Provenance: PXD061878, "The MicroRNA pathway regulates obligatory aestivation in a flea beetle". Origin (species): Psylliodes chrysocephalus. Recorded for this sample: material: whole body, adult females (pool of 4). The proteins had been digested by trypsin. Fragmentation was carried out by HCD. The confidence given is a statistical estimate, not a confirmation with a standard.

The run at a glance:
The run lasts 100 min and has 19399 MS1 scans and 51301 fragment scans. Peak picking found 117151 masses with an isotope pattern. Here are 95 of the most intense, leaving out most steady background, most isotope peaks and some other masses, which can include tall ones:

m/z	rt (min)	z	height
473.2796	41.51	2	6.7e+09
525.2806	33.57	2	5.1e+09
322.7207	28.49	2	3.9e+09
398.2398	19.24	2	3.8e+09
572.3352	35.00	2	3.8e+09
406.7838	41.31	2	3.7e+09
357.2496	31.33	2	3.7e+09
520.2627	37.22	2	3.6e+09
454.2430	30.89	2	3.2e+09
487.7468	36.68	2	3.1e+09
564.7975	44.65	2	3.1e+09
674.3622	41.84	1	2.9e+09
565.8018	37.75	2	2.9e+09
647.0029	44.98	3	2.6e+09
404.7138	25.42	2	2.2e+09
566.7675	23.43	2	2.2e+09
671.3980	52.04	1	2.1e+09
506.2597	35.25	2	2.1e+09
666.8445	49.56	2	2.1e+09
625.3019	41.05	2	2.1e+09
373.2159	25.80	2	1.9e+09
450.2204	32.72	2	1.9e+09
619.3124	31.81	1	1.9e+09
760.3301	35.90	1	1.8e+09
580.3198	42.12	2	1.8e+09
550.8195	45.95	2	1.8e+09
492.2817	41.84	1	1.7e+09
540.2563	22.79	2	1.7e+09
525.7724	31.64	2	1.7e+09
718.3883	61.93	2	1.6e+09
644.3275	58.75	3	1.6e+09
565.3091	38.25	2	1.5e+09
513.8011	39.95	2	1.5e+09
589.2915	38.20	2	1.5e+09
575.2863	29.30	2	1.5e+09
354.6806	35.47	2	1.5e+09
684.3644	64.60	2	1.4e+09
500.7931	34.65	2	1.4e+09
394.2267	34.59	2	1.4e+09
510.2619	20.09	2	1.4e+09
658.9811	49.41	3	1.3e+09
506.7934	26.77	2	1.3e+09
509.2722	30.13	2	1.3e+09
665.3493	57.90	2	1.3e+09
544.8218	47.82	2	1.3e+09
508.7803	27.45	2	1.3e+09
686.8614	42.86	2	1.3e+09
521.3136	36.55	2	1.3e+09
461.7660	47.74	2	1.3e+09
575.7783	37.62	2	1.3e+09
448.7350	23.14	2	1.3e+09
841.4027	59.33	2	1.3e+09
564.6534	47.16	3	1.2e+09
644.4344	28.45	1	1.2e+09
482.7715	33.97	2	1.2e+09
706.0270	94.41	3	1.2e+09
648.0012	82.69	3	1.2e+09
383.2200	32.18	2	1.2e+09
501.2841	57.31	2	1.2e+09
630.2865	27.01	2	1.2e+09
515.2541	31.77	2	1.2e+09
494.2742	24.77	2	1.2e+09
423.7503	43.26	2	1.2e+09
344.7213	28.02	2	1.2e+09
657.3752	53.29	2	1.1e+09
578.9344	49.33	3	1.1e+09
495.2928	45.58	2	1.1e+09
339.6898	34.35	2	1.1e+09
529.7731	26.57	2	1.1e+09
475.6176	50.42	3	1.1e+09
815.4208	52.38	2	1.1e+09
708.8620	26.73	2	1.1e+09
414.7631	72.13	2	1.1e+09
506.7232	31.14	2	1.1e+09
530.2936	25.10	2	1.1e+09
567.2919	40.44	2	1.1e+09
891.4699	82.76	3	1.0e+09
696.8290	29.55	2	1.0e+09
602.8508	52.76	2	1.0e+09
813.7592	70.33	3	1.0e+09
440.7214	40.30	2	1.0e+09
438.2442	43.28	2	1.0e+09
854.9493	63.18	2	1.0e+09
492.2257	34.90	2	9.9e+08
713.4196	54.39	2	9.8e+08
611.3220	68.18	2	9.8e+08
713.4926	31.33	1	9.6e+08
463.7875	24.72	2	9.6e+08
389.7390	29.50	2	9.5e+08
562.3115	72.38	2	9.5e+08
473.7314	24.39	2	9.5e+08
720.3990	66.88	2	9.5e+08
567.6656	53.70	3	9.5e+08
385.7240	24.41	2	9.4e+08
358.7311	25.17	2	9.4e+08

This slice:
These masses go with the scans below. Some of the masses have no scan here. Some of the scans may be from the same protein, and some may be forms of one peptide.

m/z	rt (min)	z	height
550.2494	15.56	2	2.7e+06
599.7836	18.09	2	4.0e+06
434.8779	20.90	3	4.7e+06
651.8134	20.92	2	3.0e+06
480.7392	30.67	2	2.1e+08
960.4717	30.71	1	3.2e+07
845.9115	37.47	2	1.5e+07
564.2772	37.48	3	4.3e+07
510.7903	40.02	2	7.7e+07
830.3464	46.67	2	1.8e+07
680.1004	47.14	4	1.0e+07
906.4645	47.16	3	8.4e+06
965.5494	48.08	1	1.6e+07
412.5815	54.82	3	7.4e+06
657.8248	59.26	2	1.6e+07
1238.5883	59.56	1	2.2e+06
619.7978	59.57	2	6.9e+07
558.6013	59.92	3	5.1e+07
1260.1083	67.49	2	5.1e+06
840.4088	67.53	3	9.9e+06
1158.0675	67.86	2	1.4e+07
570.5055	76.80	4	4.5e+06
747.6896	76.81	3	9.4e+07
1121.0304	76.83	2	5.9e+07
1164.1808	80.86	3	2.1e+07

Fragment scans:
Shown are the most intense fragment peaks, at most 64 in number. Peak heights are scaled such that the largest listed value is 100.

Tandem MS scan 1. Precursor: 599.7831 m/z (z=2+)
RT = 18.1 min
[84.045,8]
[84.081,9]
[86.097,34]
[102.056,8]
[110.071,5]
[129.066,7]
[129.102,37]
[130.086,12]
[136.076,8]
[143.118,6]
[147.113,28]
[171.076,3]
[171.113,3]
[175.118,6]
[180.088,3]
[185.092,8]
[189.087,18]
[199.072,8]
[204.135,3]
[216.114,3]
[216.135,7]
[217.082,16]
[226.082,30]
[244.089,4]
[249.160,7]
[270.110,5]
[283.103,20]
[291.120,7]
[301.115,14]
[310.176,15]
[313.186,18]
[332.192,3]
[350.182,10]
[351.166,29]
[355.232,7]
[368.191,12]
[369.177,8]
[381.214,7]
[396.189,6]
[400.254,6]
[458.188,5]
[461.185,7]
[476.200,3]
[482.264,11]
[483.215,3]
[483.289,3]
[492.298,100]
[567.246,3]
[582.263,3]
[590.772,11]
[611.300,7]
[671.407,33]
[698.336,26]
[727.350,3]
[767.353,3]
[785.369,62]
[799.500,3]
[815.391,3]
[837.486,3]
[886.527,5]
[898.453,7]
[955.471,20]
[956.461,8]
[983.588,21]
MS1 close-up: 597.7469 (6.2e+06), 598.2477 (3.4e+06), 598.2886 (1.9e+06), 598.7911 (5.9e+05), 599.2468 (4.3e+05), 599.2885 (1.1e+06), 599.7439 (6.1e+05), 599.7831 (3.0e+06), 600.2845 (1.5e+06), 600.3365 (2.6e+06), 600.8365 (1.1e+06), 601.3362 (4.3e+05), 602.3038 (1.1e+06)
Fragment annotation: [(147.113, "y1 +K"), (310.176, "y2 +Y"), (381.214, "y3 +A"), (482.264, "y4 +T"), (611.300, "y5 +E"), (698.336, "y6 +S"), (785.369, "y7 +S"), (898.453, "y8 +L"), (955.471, "y9 +G"), (301.115, "b3 +ENG"), (129.102, "y1-18"), (130.086, "y1-17"), (767.353, "y7-18"), (226.082, "b2-18"), (283.103, "b3-18"), (396.189, "b4-18"), (483.215, "b5-18"), (102.056, "a1"), (143.118, "internal-GL-28"), (171.113, "internal-GL"), (189.087, "internal-SE-28"), (199.072, "internal-SE-18"), (217.082, "internal-SE"), (84.045, "E-18 immonium"), (84.081, "K-17 immonium"), (86.097, "L/I immonium"), (136.076, "Y immonium")]
Shortlist: {"ENGLSSETAYK": "firm"}
From: Uncharacterized protein (PSYICH_LOCUS68, A0A9P0CHE6)

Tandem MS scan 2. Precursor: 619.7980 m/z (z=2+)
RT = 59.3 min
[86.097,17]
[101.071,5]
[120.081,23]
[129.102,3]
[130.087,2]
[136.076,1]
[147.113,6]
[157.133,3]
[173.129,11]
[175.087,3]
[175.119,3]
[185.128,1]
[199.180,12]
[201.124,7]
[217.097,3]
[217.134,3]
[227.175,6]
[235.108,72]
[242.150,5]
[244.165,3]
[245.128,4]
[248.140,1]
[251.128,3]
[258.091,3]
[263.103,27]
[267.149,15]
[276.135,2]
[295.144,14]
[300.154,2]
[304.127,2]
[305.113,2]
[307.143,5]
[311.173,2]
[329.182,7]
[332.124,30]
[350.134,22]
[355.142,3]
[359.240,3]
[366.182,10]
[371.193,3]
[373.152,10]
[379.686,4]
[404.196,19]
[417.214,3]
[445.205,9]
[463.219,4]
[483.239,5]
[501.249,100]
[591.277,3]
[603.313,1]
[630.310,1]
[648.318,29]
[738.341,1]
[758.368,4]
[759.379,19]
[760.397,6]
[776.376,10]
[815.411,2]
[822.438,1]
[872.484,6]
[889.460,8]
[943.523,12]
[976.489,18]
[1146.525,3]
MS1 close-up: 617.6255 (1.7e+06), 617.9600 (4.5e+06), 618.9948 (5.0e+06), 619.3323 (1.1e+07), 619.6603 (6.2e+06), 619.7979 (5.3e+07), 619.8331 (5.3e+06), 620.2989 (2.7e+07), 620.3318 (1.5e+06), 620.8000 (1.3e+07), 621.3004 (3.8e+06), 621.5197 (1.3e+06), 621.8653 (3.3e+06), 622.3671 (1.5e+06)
Fragment annotation: [(147.113, "y1 +K"), (307.143, "y2 +C[+57.0215]"), (404.196, "y3 +P"), (501.249, "y4 +P"), (648.318, "y5 +F"), (776.376, "y6 +Q"), (889.460, "y7 +L"), (976.489, "y8 +S"), (263.103, "b2 +DF"), (350.134, "b3 +S"), (463.219, "b4 +L"), (591.277, "b5 +Q"), (738.341, "b6 +F"), (129.102, "y1-18"), (130.087, "y1-17"), (483.239, "y4-18"), (332.124, "b3-18"), (445.205, "b4-18"), (235.108, "a2"), (173.129, "internal-SL-28"), (201.124, "internal-SL"), (217.134, "internal-FP-28"), (242.150, "internal-LQ"), (245.128, "internal-FP"), (248.140, "internal-QF-28"), (258.091, "internal-PC[+57.0215]"), (276.135, "internal-QF"), (311.173, "internal-SLQ-18"), (329.182, "internal-SLQ"), (355.142, "internal-PPC[+57.0215]"), (86.097, "L/I immonium"), (101.071, "Q immonium"), (120.081, "F immonium")]
Shortlist: {"DFSLQFPPC[+57.0215]K": "firm"}
From: Uncharacterized protein (PSYICH_LOCUS2975, A0A9P0CKX7)

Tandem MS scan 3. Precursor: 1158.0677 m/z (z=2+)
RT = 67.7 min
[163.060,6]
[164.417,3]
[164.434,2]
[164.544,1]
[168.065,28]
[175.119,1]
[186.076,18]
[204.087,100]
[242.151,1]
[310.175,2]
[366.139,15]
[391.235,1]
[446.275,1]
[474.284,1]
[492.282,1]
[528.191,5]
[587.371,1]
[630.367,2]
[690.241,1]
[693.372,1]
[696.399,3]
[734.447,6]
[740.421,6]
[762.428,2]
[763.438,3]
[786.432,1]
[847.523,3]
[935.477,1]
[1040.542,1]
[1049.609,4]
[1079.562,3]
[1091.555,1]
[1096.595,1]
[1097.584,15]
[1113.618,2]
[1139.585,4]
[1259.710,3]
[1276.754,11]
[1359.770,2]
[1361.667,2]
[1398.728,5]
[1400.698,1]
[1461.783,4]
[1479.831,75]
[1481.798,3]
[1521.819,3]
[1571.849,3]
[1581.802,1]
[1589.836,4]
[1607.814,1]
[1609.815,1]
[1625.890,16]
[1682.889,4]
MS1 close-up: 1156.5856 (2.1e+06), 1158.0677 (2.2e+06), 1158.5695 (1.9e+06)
Fragment annotation: [(474.284, "y4"), (587.371, "y5 +L"), (734.447, "y6 +F"), (847.523, "y7 +I"), (1049.609, "y9 +TT"), (786.432, "b7-17"), (1113.618, "b10-17"), (168.065, "HexNAc-2H2O oxonium"), (186.076, "HexNAc-H2O oxonium"), (204.087, "HexNAc oxonium"), (366.139, "HexHexNAc oxonium"), (528.191, "Hex2HexNAc oxonium"), (740.421, "Y1^2"), (1276.754, "Y0"), (1479.831, "Y1"), (1625.890, "Y1+Fuc"), (1682.889, "Y2")]
Shortlist: {"LN[+1038.3751]TTIFLDLVK": "good"}
From: Uncharacterized protein (PSYICH_LOCUS2975, A0A9P0CKX7)

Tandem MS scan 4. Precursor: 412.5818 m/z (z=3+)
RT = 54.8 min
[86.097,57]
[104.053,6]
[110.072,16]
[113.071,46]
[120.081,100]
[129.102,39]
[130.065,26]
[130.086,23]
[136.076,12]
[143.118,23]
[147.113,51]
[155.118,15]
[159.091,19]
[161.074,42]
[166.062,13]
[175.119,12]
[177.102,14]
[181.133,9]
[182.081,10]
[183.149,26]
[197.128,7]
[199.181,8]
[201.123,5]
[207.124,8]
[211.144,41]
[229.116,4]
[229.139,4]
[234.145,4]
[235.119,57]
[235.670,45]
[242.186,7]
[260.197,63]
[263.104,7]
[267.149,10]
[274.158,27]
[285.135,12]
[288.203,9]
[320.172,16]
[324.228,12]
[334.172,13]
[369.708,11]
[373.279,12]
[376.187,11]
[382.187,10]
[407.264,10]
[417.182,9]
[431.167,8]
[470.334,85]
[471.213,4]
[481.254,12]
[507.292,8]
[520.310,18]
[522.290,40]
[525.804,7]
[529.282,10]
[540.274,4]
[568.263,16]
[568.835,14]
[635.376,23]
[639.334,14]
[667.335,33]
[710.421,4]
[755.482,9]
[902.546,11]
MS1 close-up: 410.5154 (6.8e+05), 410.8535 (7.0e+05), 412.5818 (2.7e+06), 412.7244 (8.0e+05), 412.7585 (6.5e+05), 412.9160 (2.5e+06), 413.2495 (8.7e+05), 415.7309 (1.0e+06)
Fragment annotation: [(147.113, "y1 +K"), (260.197, "y2 +L"), (373.279, "y3 +I"), (470.334, "y4 +P"), (235.670, "y4^2"), (755.482, "y6 +WV"), (902.546, "y7 +F"), (520.310, "y8^2 +H"), (568.835, "y9^2 +P"), (197.128, "b2 +VP"), (481.254, "b4 +HF"), (667.335, "b5 +W"), (334.172, "b5^2"), (129.102, "y1-18"), (130.086, "y1-17"), (242.186, "y2-18"), (183.149, "internal-PI-28"), (207.124, "internal-PH-28"), (211.144, "internal-PI"), (235.119, "internal-PH"), (285.135, "internal-HF"), (324.228, "internal-PIL"), (382.187, "internal-PHF"), (471.213, "internal-HFW"), (568.263, "internal-PHFW"), (86.097, "L/I immonium"), (110.072, "H immonium"), (120.081, "F immonium"), (159.091, "W immonium")]
Shortlist: {"VPHFWVPILK": "firm"}
From: 39S ribosomal protein L28, mitochondrial (PSYICH_LOCUS14049, A0A9P0DCJ8)

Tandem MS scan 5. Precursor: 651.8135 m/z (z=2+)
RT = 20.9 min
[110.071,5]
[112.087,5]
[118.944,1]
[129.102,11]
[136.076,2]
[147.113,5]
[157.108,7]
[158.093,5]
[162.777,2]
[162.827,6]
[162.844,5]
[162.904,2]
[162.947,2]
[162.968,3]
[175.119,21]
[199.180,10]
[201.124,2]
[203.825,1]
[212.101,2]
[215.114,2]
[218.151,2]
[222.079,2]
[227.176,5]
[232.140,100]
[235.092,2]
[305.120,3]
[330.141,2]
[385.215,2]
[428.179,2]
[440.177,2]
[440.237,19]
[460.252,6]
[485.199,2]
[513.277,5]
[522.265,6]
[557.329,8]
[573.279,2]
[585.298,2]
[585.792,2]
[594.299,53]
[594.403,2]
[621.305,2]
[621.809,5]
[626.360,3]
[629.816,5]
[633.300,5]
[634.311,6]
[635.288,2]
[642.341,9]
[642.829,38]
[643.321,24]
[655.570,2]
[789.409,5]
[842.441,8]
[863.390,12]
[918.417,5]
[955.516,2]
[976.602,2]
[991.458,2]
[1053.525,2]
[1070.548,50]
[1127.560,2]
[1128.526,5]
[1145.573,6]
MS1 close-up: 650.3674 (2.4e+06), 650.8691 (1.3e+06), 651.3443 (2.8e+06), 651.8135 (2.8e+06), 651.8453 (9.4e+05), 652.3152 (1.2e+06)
Fragment annotation: [(175.119, "y1 +R"), (440.237, "y3 +QH"), (918.417, "y7"), (594.299, "y9^2 +LR"), (385.215, "b3 +DLR"), (863.390, "b7"), (991.458, "b8 +Q"), (1128.526, "b9 +H"), (157.108, "y1-18"), (158.093, "y1-17"), (585.298, "y9-18^2"), (585.792, "y9-17^2"), (201.124, "a2"), (110.071, "H immonium"), (112.087, "R-17 immonium")]
Shortlist: {"DLRDTFDQHR": "good"}
From: Uncharacterized protein (PSYICH_LOCUS2975, A0A9P0CKX7)
Likely co-fragmented peptide: RQVEISEIDGR (2+, m/z 651.34): y2 232.140, y4 460.252, b4 513.277, b5 626.360, y7 789.409, b7 842.441, b8 955.516, b9 1070.548, y10 1145.573

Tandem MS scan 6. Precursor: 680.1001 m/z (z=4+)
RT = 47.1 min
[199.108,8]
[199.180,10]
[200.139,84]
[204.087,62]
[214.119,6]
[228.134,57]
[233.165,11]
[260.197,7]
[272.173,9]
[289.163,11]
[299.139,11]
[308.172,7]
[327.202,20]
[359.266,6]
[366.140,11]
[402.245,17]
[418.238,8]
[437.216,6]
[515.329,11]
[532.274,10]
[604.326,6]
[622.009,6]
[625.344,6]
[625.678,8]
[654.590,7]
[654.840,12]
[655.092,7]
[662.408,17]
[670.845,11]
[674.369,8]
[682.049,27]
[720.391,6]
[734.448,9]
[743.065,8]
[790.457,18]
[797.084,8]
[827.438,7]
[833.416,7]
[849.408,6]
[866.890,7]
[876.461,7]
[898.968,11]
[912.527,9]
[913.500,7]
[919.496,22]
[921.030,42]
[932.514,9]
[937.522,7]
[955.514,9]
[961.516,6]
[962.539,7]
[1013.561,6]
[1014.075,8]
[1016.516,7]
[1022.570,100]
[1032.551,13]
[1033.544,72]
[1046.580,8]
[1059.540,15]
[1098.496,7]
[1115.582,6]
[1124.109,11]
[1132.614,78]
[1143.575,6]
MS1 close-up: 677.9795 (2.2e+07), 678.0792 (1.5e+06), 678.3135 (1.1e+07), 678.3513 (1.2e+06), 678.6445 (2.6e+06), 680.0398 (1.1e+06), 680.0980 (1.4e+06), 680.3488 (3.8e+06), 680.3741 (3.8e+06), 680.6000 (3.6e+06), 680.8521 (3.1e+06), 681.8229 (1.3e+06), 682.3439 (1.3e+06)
Fragment annotation: [(359.266, "y3 +LVK"), (734.448, "y6 +FLD"), (308.172, "b3 +AVH"), (437.216, "b4 +E"), (876.461, "b8-17"), (204.087, "HexNAc oxonium"), (366.140, "HexHexNAc oxonium"), (682.049, "Y1^3"), (921.030, "Y0^2"), (1022.570, "Y1^2"), (1124.109, "Y2^2")]
Shortlist: {"AVHEKLNTTIFLDLVK with an N-glycan of about 876 Da, composition not settled": "good"}
From: Uncharacterized protein (PSYICH_LOCUS2975, A0A9P0CKX7)

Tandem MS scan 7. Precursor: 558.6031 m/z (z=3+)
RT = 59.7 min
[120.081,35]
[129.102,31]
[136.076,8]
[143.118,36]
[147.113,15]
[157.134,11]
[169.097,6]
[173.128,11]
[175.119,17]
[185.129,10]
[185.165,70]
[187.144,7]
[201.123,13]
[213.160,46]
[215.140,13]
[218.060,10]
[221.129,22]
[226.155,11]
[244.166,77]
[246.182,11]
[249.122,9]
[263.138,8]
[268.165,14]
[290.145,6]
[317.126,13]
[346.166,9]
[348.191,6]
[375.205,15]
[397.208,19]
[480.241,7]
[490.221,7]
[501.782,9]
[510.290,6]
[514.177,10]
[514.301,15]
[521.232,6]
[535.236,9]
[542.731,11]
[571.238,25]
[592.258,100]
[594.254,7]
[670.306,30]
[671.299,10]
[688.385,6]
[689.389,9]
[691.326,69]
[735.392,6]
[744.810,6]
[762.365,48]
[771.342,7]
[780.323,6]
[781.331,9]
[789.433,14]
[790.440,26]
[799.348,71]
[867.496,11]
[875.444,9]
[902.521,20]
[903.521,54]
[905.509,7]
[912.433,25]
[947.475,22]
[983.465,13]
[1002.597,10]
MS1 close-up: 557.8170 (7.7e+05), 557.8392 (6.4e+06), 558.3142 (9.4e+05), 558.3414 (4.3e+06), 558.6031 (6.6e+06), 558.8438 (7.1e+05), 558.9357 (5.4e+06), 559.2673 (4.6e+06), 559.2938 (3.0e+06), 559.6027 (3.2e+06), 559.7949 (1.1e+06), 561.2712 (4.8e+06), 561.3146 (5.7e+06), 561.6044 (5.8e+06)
Fragment annotation: [(147.113, "y1 +K"), (244.166, "y2 +P"), (375.205, "y3 +M"), (535.236, "y4 +C[+57.0215]"), (592.258, "y5 +G"), (691.326, "y6 +V"), (346.166, "y6^2"), (762.365, "y7 +A"), (875.444, "y8 +L"), (571.238, "b5"), (670.306, "b6 +V"), (799.348, "b7 +E"), (912.433, "b8 +L"), (983.465, "b9 +A"), (129.102, "y1-18"), (226.155, "y2-18"), (781.331, "b7-18"), (157.134, "internal-LA-28"), (169.097, "internal-PA"), (185.129, "internal-LA"), (218.060, "internal-GC[+57.0215]"), (268.165, "internal-PAV"), (317.126, "internal-VGC[+57.0215]"), (397.208, "internal-PAVE"), (510.290, "internal-PAVEL")]
Shortlist: {"C[+39.9949]MKPAVELAVGC[+57.0215]MPK": "fair"}
From: Uncharacterized protein (PSYICH_LOCUS2975, A0A9P0CKX7), if the peptide is right

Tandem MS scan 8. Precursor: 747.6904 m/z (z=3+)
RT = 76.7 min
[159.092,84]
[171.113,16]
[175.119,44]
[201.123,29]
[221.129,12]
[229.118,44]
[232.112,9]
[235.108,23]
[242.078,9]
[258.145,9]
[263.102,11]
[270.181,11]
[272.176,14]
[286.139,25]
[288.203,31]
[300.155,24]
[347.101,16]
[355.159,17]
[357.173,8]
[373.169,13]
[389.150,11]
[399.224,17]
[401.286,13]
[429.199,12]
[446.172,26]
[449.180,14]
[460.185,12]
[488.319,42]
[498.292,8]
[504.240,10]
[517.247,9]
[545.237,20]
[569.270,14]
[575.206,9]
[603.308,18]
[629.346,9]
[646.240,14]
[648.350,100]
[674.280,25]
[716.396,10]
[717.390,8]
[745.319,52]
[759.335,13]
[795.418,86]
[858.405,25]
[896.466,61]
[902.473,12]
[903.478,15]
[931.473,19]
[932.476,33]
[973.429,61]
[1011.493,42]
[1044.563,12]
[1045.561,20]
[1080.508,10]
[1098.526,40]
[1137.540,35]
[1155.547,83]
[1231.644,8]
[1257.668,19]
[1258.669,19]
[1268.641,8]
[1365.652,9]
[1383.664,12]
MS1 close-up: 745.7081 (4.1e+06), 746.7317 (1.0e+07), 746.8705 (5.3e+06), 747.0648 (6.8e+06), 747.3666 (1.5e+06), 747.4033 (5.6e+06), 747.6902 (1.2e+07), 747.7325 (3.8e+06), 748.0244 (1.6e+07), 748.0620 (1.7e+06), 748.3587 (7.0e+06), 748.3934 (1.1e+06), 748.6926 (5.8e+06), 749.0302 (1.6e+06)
Fragment annotation: [(175.119, "y1 +R"), (288.203, "y2 +I"), (401.286, "y3 +L"), (488.319, "y4 +S"), (648.350, "y5 +C[+57.0215]"), (795.418, "y6 +F"), (896.466, "y7 +T"), (1011.493, "y8 +D"), (1098.526, "y9 +S"), (1155.547, "y10 +G"), (1268.641, "y11 +L"), (1383.664, "y12 +D"), (286.139, "b3 +VGE"), (446.172, "b4 +C[+57.0215]"), (545.237, "b5 +V"), (674.280, "b6 +E"), (745.319, "b7 +A"), (858.405, "b8 +I"), (973.429, "b9 +D"), (1080.508, "y9-18"), (1137.540, "y10-18"), (569.270, "y10-18^2"), (1365.652, "y12-18"), (258.145, "a3"), (517.247, "a5"), (171.113, "internal-LG"), (201.123, "internal-SL"), (229.118, "internal-VE"), (300.155, "internal-VEA"), (347.101, "internal-GEC[+57.0215]"), (389.150, "internal-EC[+57.0215]V"), (399.224, "internal-IDLG"), (429.199, "internal-EAID"), (460.185, "internal-C[+57.0215]VEA")]
Shortlist: {"VGEC[+57.0215]VEAIDLGSDTFC[+57.0215]SLIR": "firm"}
From: Uncharacterized protein (PSYICH_LOCUS2975, A0A9P0CKX7)

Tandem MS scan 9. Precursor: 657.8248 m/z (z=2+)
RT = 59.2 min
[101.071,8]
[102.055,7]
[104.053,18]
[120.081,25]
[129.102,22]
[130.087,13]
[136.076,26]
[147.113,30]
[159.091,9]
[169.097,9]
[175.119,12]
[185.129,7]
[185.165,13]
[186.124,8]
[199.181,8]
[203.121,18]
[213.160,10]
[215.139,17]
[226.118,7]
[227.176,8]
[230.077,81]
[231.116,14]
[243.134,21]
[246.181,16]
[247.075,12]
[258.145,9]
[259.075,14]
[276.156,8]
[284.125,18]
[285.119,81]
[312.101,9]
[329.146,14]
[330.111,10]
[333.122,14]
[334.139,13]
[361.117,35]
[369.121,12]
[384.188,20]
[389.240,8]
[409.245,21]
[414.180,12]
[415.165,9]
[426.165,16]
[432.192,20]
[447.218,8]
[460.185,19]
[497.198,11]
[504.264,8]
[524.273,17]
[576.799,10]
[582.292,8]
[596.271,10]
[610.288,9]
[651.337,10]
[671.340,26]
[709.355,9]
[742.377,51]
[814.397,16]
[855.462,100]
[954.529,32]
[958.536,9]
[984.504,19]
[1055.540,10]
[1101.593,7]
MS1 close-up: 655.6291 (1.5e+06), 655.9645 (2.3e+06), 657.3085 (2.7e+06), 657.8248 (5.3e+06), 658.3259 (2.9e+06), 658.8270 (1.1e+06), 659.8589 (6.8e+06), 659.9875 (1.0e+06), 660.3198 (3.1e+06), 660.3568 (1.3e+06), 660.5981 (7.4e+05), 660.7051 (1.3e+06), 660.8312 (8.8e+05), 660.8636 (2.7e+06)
Fragment annotation: [(147.113, "y1 +K"), (246.181, "y2 +V"), (409.245, "y3 +Y"), (524.273, "y4 +D"), (671.340, "y5 +F"), (742.377, "y6 +A"), (855.462, "y7 +L"), (954.529, "y8 +V"), (230.077, "b3 +GGD"), (361.117, "b4 +M"), (460.185, "b5 +V"), (129.102, "y1-18"), (130.087, "y1-17"), (333.122, "a4"), (432.192, "a5"), (185.129, "internal-LA"), (185.165, "internal-VL-28"), (203.121, "internal-MV-28"), (213.160, "internal-VL"), (231.116, "internal-MV"), (247.075, "internal-DM"), (334.139, "internal-AFD"), (426.165, "internal-FDY"), (104.053, "M immonium"), (120.081, "F immonium"), (136.076, "Y immonium")]
Shortlist: {"GGDMVLAFDYVK": "firm"}
From: Uncharacterized protein (PSYICH_LOCUS68, A0A9P0CHE6)

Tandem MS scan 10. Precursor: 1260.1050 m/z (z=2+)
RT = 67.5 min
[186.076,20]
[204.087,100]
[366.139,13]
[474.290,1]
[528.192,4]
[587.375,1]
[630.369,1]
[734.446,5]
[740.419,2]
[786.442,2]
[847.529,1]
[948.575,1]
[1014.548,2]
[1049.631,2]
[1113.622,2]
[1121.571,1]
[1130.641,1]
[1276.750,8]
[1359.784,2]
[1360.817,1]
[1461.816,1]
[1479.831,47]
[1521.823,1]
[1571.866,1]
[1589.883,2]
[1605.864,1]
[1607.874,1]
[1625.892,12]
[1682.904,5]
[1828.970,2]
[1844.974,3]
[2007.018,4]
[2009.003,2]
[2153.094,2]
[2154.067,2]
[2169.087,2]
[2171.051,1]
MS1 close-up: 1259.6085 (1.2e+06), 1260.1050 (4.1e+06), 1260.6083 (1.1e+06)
Fragment annotation: [(474.290, "y4"), (587.375, "y5 +L"), (734.446, "y6 +F"), (847.529, "y7 +I"), (948.575, "y8 +T"), (1049.631, "y9 +T"), (1130.641, "b10"), (786.442, "b7-17"), (1014.548, "b9-17"), (1113.622, "b10-17"), (186.076, "HexNAc-H2O oxonium"), (204.087, "HexNAc oxonium"), (366.139, "HexHexNAc oxonium"), (528.192, "Hex2HexNAc oxonium"), (740.419, "Y1^2"), (1276.750, "Y0"), (1479.831, "Y1"), (1625.892, "Y1+Fuc"), (1682.904, "Y2"), (1828.970, "Y2+Fuc"), (1844.974, "Y3"), (2007.018, "Y4"), (2169.087, "Y5")]
Shortlist: {"LN[+1241.4545]TTIFLDLVK picked at isotope +1": "good"}
From: Uncharacterized protein (PSYICH_LOCUS2975, A0A9P0CKX7)

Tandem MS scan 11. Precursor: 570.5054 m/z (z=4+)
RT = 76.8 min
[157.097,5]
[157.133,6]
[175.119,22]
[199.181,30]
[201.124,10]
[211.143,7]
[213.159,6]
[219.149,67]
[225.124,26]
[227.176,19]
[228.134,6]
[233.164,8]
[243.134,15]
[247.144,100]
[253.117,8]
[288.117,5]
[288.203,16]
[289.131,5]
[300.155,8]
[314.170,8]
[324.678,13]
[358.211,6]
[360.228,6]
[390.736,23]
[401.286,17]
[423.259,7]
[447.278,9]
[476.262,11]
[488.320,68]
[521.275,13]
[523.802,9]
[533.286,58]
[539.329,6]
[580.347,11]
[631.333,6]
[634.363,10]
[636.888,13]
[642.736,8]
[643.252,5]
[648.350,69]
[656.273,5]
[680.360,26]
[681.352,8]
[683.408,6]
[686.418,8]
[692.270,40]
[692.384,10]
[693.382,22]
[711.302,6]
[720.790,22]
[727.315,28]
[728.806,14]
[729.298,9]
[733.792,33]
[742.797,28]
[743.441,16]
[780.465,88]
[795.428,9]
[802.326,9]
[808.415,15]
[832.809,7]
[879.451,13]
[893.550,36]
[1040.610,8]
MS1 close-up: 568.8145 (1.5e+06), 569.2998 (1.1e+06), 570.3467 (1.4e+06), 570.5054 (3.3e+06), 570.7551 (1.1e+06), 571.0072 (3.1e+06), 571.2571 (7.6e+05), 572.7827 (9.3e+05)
Fragment annotation: [(175.119, "y1 +R"), (288.203, "y2 +I"), (401.286, "y3 +L"), (488.320, "y4 +S"), (648.350, "y5 +C[+57.0215]"), (324.678, "y5^2"), (711.302, "y12^2"), (157.097, "b2 +VG"), (656.273, "b6-18"), (300.155, "internal-VEA"), (314.170, "internal-EAI")]
Shortlist: {"VGEC[+57.0215]VEAIDLGSDTFC[+57.0215]SLIR + a calcium ion in place of two protons (+37.947 Da) (site open)": "tentative"}
From: Uncharacterized protein (PSYICH_LOCUS2975, A0A9P0CKX7), if the peptide is right

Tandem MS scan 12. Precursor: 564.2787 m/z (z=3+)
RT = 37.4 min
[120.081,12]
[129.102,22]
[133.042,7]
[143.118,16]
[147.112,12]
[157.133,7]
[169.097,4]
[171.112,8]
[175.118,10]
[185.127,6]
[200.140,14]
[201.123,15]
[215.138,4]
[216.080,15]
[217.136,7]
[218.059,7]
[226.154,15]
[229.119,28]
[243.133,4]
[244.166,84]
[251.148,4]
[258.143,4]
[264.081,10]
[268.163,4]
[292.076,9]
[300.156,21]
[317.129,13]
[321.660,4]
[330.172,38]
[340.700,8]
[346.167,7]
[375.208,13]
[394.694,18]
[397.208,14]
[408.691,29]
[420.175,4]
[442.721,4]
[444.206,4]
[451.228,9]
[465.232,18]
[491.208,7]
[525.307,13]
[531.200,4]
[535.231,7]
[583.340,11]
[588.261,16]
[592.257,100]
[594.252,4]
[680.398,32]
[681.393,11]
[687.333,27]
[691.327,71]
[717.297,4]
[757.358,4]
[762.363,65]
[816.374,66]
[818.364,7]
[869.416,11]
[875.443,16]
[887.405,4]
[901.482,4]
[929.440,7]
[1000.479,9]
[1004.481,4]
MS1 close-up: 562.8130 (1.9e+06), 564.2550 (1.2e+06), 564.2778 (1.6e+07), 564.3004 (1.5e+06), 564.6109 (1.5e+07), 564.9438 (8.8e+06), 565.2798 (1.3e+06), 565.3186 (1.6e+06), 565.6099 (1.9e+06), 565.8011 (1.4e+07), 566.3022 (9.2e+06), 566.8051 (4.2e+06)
Fragment annotation: [(147.112, "y1 +K"), (244.166, "y2 +P"), (375.208, "y3 +M"), (535.231, "y4 +C[+57.0215]"), (592.257, "y5 +G"), (691.327, "y6 +V"), (346.167, "y6^2"), (762.363, "y7 +A"), (875.443, "y8 +L"), (1004.481, "y9 +E"), (292.076, "b2 +C[+57.0215]M"), (420.175, "b3 +K"), (588.261, "b5 +PA"), (687.333, "b6 +V"), (816.374, "b7 +E"), (408.691, "b7^2"), (465.232, "b8^2 +L"), (1000.479, "b9 +A"), (129.102, "y1-18"), (226.154, "y2-18"), (133.042, "a1"), (264.081, "a2"), (143.118, "internal-AV-28"), (157.133, "internal-LA-28"), (169.097, "internal-PA"), (171.112, "internal-AV"), (185.127, "internal-LA"), (201.123, "internal-VE-28"), (215.138, "internal-EL-28"), (218.059, "internal-GC[+57.0215]"), (229.119, "internal-VE"), (243.133, "internal-EL"), (268.163, "internal-PAV"), (300.156, "internal-AVE"), (317.129, "internal-VGC[+57.0215]"), (397.208, "internal-PAVE")]
Shortlist: {"C[+57.0215]MKPAVELAVGC[+57.0215]MPK": "firm"}
From: Uncharacterized protein (PSYICH_LOCUS2975, A0A9P0CKX7)

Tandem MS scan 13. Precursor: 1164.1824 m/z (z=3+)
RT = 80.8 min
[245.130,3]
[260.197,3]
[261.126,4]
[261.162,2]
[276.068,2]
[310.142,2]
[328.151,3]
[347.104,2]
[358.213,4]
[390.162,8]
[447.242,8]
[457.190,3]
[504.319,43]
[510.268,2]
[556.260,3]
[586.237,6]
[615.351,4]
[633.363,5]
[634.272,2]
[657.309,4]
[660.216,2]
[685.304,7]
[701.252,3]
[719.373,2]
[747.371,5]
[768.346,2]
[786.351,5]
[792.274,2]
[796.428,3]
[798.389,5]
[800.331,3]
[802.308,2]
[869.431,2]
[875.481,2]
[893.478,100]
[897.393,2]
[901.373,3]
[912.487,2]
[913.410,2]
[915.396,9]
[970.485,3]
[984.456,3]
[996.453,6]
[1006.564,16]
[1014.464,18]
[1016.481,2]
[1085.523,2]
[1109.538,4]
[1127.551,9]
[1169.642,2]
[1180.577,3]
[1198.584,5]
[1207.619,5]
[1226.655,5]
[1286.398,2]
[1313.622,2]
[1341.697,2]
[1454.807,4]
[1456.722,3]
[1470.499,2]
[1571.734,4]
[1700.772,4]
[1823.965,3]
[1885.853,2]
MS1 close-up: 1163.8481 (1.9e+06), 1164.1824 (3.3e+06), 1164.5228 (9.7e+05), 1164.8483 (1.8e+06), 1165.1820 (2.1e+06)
Fragment annotation: no assignments
Shortlist: no peptide assigned

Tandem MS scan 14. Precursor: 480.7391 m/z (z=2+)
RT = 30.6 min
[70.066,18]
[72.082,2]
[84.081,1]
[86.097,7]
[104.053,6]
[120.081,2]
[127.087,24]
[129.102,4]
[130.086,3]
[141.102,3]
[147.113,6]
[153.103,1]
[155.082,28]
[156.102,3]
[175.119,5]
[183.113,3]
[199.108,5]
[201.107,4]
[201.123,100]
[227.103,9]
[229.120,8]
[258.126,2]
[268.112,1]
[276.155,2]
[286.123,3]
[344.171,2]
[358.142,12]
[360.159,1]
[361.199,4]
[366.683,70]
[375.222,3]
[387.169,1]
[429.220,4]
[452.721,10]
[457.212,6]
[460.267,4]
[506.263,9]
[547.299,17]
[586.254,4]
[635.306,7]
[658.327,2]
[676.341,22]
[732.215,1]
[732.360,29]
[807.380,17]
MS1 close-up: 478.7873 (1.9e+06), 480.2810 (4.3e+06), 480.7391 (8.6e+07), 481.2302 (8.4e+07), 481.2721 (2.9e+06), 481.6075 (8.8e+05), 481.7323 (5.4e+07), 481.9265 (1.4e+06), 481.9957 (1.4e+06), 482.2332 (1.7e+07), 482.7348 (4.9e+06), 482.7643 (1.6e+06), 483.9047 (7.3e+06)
Fragment annotation: [(147.113, "y1 +K"), (276.155, "y2 +E"), (375.222, "y3 +V"), (506.263, "y4 +M"), (635.306, "y5 +E"), (732.360, "y6 +P"), (366.683, "y6^2"), (229.120, "b2 +DI"), (586.254, "b5 +PEM"), (129.102, "y1-18"), (130.086, "y1-17"), (201.123, "a2"), (199.108, "internal-PE-28"), (227.103, "internal-PE"), (358.142, "internal-PEM"), (360.159, "internal-EMV"), (457.212, "internal-PEMV"), (70.066, "P immonium"), (72.082, "V immonium"), (84.081, "K-17 immonium"), (86.097, "L/I immonium"), (104.053, "M immonium")]
Shortlist: {"DIPEMVEK": "firm"}
From: Uncharacterized protein (PSYICH_LOCUS2975, A0A9P0CKX7)
Likely co-fragmented peptide: GPMESVWR (2+, m/z 481.23): b2 155.082, y1 175.119, b3 286.123, y2 361.199, y3 460.267, y4 547.299, y5 676.341, y6 807.380

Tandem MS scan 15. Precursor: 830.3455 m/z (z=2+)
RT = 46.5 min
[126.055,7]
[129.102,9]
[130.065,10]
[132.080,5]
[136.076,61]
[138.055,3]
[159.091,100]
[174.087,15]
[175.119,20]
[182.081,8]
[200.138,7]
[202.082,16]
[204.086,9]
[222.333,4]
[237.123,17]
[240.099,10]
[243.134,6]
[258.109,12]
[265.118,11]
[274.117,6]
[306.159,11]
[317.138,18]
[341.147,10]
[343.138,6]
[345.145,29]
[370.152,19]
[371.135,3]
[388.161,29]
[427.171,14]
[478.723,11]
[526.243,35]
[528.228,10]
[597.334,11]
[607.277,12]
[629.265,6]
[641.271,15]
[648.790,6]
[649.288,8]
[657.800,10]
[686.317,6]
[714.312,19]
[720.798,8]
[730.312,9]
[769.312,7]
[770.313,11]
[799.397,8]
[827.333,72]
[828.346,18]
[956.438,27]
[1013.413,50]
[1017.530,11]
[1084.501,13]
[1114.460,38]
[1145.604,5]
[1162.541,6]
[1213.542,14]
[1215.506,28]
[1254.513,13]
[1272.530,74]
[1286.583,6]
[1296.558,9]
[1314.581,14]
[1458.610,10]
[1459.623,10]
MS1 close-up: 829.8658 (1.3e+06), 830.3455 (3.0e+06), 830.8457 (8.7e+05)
Fragment annotation: [(175.119, "y1 +R"), (306.159, "y2 +M"), (526.243, "y4 +GY"), (641.271, "y5 +D"), (770.313, "y6 +E"), (827.333, "y7 +G"), (1013.413, "y8 +W"), (1114.460, "y9 +T"), (1215.506, "y10 +T"), (1272.530, "y11 +G"), (1458.610, "y12 +W"), (202.082, "b2 +NS"), (388.161, "b3 +W"), (1254.513, "y11-18"), (720.798, "y12-18^2"), (370.152, "b3-18"), (371.135, "b3-17"), (427.171, "b4-18"), (629.265, "b6-18"), (174.087, "a2"), (274.117, "internal-SW"), (136.076, "Y immonium"), (159.091, "W immonium"), (1459.623, "y12+i")]
Shortlist: {"NSWGTTWGEDGYMR": "firm"}
From: Uncharacterized protein (PSYICH_LOCUS68, A0A9P0CHE6)

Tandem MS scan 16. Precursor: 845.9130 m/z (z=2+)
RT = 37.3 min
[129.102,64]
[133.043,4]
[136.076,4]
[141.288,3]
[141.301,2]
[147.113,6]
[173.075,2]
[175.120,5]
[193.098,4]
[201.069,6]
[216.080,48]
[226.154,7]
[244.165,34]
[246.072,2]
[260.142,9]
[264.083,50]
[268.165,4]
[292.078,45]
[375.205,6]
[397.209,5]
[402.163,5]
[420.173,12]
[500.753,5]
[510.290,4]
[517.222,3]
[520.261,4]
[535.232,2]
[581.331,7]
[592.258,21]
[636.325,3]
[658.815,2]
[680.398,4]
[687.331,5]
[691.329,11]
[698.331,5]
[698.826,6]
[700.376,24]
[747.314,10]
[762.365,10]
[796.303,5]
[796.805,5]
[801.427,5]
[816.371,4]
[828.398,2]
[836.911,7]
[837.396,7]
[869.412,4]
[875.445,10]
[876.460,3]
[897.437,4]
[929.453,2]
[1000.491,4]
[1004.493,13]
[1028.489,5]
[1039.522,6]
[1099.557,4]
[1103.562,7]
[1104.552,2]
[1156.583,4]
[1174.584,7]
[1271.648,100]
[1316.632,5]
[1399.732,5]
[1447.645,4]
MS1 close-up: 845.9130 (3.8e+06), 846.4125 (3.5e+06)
The same neutral mass as scan 12, at another charge and at about the same time. Shared peaks include scan 12's y2, y3, y4, y5, y6, y7, y8 and y9.
Fragment annotation: [(147.113, "y1 +K"), (244.165, "y2 +P"), (375.205, "y3 +M"), (535.232, "y4 +C[+57.0215]"), (592.258, "y5 +G"), (691.329, "y6 +V"), (762.365, "y7 +A"), (875.445, "y8 +L"), (1004.493, "y9 +E"), (1103.562, "y10 +V"), (1174.584, "y11 +A"), (1271.648, "y12 +P"), (636.325, "y12^2"), (1399.732, "y13 +K"), (700.376, "y13^2"), (292.078, "b2 +C[+57.0215]M"), (420.173, "b3 +K"), (517.222, "b4 +P"), (687.331, "b6 +AV"), (816.371, "b7 +E"), (929.453, "b8 +L"), (1000.491, "b9 +A"), (500.753, "b9^2"), (1099.557, "b10 +V"), (1156.583, "b11 +G"), (1316.632, "b12 +C[+57.0215]"), (658.815, "b12^2"), (1447.645, "b13 +M"), (129.102, "y1-18"), (226.154, "y2-18"), (402.163, "b3-18"), (133.043, "a1"), (264.083, "a2"), (836.911, "parent-18^2"), (837.396, "parent-17^2"), (260.142, "internal-MK"), (268.165, "internal-PAV"), (397.209, "internal-PAVE"), (510.290, "internal-PAVEL"), (581.331, "internal-PAVELA")]
Shortlist: {"C[+57.0215]MKPAVELAVGC[+57.0215]MPK": "firm"}
From: Uncharacterized protein (PSYICH_LOCUS2975, A0A9P0CKX7)

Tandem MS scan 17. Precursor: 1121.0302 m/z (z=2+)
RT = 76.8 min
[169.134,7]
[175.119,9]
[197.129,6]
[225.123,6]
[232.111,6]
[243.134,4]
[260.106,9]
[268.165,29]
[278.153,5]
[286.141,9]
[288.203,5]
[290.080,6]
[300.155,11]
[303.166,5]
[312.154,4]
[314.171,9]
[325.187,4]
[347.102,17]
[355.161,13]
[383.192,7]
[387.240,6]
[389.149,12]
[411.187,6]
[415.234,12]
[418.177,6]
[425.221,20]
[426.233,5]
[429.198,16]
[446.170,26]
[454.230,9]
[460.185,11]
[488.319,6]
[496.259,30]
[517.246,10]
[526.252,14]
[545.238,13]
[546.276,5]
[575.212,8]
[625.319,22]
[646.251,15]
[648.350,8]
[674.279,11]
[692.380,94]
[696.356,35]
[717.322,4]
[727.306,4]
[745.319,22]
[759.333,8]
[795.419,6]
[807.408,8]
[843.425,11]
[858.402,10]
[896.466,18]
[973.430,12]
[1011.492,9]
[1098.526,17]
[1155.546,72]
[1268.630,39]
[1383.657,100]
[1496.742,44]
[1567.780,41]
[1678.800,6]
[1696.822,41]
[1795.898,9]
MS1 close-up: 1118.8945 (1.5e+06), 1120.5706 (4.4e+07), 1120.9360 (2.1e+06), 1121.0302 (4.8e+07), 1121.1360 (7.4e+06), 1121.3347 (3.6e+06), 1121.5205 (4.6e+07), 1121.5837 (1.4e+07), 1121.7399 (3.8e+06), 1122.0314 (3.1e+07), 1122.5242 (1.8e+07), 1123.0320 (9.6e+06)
Same neutral mass as scan 8, in a different charge state and at about the same time. Shared peaks include that scan's y5, y6, y7, y8, y9, y10, y11 and y12.
Fragment annotation: [(175.119, "y1 +R"), (288.203, "y2 +I"), (488.319, "y4 +SL"), (648.350, "y5 +C[+57.0215]"), (795.419, "y6 +F"), (896.466, "y7 +T"), (1011.492, "y8 +D"), (1098.526, "y9 +S"), (1155.546, "y10 +G"), (1268.630, "y11 +L"), (1383.657, "y12 +D"), (1496.742, "y13 +I"), (1567.780, "y14 +A"), (1696.822, "y15 +E"), (1795.898, "y16 +V"), (286.141, "b3 +VGE"), (446.170, "b4 +C[+57.0215]"), (545.238, "b5 +V"), (674.279, "b6 +E"), (745.319, "b7 +A"), (858.402, "b8 +I"), (973.430, "b9 +D"), (1678.800, "y15-18"), (727.306, "b7-18"), (418.177, "a4"), (517.246, "a5"), (717.322, "a7"), (232.111, "internal-C[+57.0215]V-28"), (260.106, "internal-C[+57.0215]V"), (290.080, "internal-EC[+57.0215]"), (300.155, "internal-VEA"), (314.171, "internal-EAI"), (347.102, "internal-GEC[+57.0215]"), (389.149, "internal-EC[+57.0215]V"), (429.198, "internal-EAID"), (460.185, "internal-C[+57.0215]VEA")]
Shortlist: {"VGEC[+57.0215]VEAIDLGSDTFC[+57.0215]SLIR": "firm"}
From: Uncharacterized protein (PSYICH_LOCUS2975, A0A9P0CKX7)

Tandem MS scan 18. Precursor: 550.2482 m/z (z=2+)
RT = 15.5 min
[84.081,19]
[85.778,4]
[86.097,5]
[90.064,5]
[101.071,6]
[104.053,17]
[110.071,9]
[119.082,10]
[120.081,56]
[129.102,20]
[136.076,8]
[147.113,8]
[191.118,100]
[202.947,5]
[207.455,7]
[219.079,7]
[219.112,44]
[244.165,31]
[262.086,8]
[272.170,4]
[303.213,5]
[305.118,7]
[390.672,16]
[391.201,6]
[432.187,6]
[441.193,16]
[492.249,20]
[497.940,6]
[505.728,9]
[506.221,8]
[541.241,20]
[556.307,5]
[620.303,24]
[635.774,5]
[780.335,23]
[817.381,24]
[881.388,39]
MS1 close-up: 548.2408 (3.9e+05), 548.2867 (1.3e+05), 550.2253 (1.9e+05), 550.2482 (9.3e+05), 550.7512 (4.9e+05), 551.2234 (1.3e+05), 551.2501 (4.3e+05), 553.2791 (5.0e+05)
Fragment annotation: [(147.113, "y1 +K"), (244.165, "y2 +P"), (391.201, "y3 +M[+15.9949]"), (492.249, "y4 +T"), (620.303, "y5 +Q"), (780.335, "y6 +C[+57.0215]"), (390.672, "y6^2"), (881.388, "y7 +T"), (441.193, "y7^2"), (219.112, "b2 +AF"), (129.102, "y1-18"), (556.307, "y5-64"), (817.381, "y7-64"), (432.187, "y7-18^2"), (505.728, "y8-18^2"), (506.221, "y8-17^2"), (191.118, "a2"), (541.241, "parent-18^2"), (262.086, "internal-TC[+57.0215]"), (84.081, "K-17 immonium"), (101.071, "Q immonium"), (104.053, "M immonium"), (120.081, "F immonium")]
Shortlist: {"AFTC[+57.0215]QTM[+15.9949]PK": "firm"}
From: Uncharacterized protein (PSYICH_LOCUS2975, A0A9P0CKX7)

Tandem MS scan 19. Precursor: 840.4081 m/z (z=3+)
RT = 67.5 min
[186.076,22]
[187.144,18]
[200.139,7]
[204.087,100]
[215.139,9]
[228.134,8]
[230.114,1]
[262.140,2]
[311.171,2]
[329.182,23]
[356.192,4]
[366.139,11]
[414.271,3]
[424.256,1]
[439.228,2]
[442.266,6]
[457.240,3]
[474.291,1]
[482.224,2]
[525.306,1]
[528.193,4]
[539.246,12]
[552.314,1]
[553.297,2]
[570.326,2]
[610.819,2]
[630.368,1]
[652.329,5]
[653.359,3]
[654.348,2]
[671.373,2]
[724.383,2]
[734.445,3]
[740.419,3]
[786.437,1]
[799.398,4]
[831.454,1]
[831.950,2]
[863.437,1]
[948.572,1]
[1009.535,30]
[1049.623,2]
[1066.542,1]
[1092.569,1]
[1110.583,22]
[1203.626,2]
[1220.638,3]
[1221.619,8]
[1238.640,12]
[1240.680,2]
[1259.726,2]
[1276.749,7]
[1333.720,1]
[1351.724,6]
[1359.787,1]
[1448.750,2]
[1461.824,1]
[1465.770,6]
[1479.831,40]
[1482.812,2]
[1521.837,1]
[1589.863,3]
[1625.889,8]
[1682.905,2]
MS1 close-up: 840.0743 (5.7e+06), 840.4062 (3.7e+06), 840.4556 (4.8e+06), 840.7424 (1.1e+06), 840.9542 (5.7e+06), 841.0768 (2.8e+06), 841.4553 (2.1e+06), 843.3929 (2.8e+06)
Fragment annotation: [(474.291, "y4"), (734.445, "y6 +FL"), (948.572, "y8 +TI"), (1049.623, "y9 +T"), (228.134, "b2 +LN"), (329.182, "b3 +T"), (311.171, "b3-18"), (786.437, "b7-17"), (200.139, "a2"), (186.076, "HexNAc-H2O oxonium"), (204.087, "HexNAc oxonium"), (366.139, "HexHexNAc oxonium"), (528.193, "Hex2HexNAc oxonium"), (740.419, "Y1^2"), (1276.749, "Y0"), (1479.831, "Y1"), (1625.889, "Y1+Fuc"), (1682.905, "Y2"), (187.144, "internal-TI-28"), (215.139, "internal-TI")]
Shortlist: {"LN[+1241.4545]TTIFLDLVK picked at isotope +1": "good"}
From: Uncharacterized protein (PSYICH_LOCUS2975, A0A9P0CKX7)

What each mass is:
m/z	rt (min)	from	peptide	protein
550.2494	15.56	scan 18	AFTC[+57.0215]QTM[+15.9949]PK	Uncharacterized protein (A0A9P0CKX7)
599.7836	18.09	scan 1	ENGLSSETAYK	Uncharacterized protein (A0A9P0CHE6)
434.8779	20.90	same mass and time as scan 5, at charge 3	DLRDTFDQHR	Uncharacterized protein (A0A9P0CKX7)
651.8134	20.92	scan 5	DLRDTFDQHR	Uncharacterized protein (A0A9P0CKX7)
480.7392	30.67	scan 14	DIPEMVEK	Uncharacterized protein (A0A9P0CKX7)
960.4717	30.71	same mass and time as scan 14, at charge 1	DIPEMVEK	Uncharacterized protein (A0A9P0CKX7)
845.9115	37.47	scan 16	C[+57.0215]MKPAVELAVGC[+57.0215]MPK	Uncharacterized protein (A0A9P0CKX7)
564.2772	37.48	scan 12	C[+57.0215]MKPAVELAVGC[+57.0215]MPK	Uncharacterized protein (A0A9P0CKX7)
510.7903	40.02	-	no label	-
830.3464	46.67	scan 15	NSWGTTWGEDGYMR	Uncharacterized protein (A0A9P0CHE6)
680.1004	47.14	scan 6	AVHEKLNTTIFLDLVK plus an N-glycan near 876 Da; its composition is open	Uncharacterized protein (A0A9P0CKX7)
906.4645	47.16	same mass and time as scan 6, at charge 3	AVHEKLNTTIFLDLVK carrying about 876 Da of N-glycan of unsettled composition	Uncharacterized protein (A0A9P0CKX7)
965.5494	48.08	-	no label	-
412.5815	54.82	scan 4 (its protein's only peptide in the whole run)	VPHFWVPILK	39S ribosomal protein L28, mitochondrial (A0A9P0DCJ8) (rests on one peptide)
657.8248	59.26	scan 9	GGDMVLAFDYVK	Uncharacterized protein (A0A9P0CHE6)
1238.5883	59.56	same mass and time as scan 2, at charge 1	DFSLQFPPC[+57.0215]K	Uncharacterized protein (A0A9P0CKX7)
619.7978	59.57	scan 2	DFSLQFPPC[+57.0215]K	Uncharacterized protein (A0A9P0CKX7)
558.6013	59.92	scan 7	C[+39.9949]MKPAVELAVGC[+57.0215]MPK (uncertain)	Uncharacterized protein (A0A9P0CKX7), if the peptide is right
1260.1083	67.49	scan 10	LN[+1241.4545]TTIFLDLVK picked at isotope +1	Uncharacterized protein (A0A9P0CKX7)
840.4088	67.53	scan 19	LN[+1241.4545]TTIFLDLVK picked at isotope +1	Uncharacterized protein (A0A9P0CKX7)
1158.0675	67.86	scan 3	LN[+1038.3751]TTIFLDLVK	Uncharacterized protein (A0A9P0CKX7)
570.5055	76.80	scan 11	VGEC[+57.0215]VEAIDLGSDTFC[+57.0215]SLIR, carrying a calcium ion in place of two protons (+37.947 Da) at an undetermined site (only a guess)	Uncharacterized protein (A0A9P0CKX7), if the peptide is right
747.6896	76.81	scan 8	VGEC[+57.0215]VEAIDLGSDTFC[+57.0215]SLIR	Uncharacterized protein (A0A9P0CKX7)
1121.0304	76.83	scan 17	VGEC[+57.0215]VEAIDLGSDTFC[+57.0215]SLIR	Uncharacterized protein (A0A9P0CKX7)
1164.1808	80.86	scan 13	no label	-

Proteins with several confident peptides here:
- Scans 1, 9 and 15: 3 peptides of Uncharacterized protein (PSYICH_LOCUS68, A0A9P0CHE6). These scans cover residues 172-194 and 287-300 of its 319 residues.
- Scans 2, 3, 5, 6, 8, 10, 12, 14, 16, 17, 18 and 19: 8 peptides of Uncharacterized protein (PSYICH_LOCUS2975, A0A9P0CKX7). These scans cover residues 37-52, 75-94, 100-114, 118-125, 154-173 and 180-188 of its 231 residues. Scans 7 and 11 may belong here too.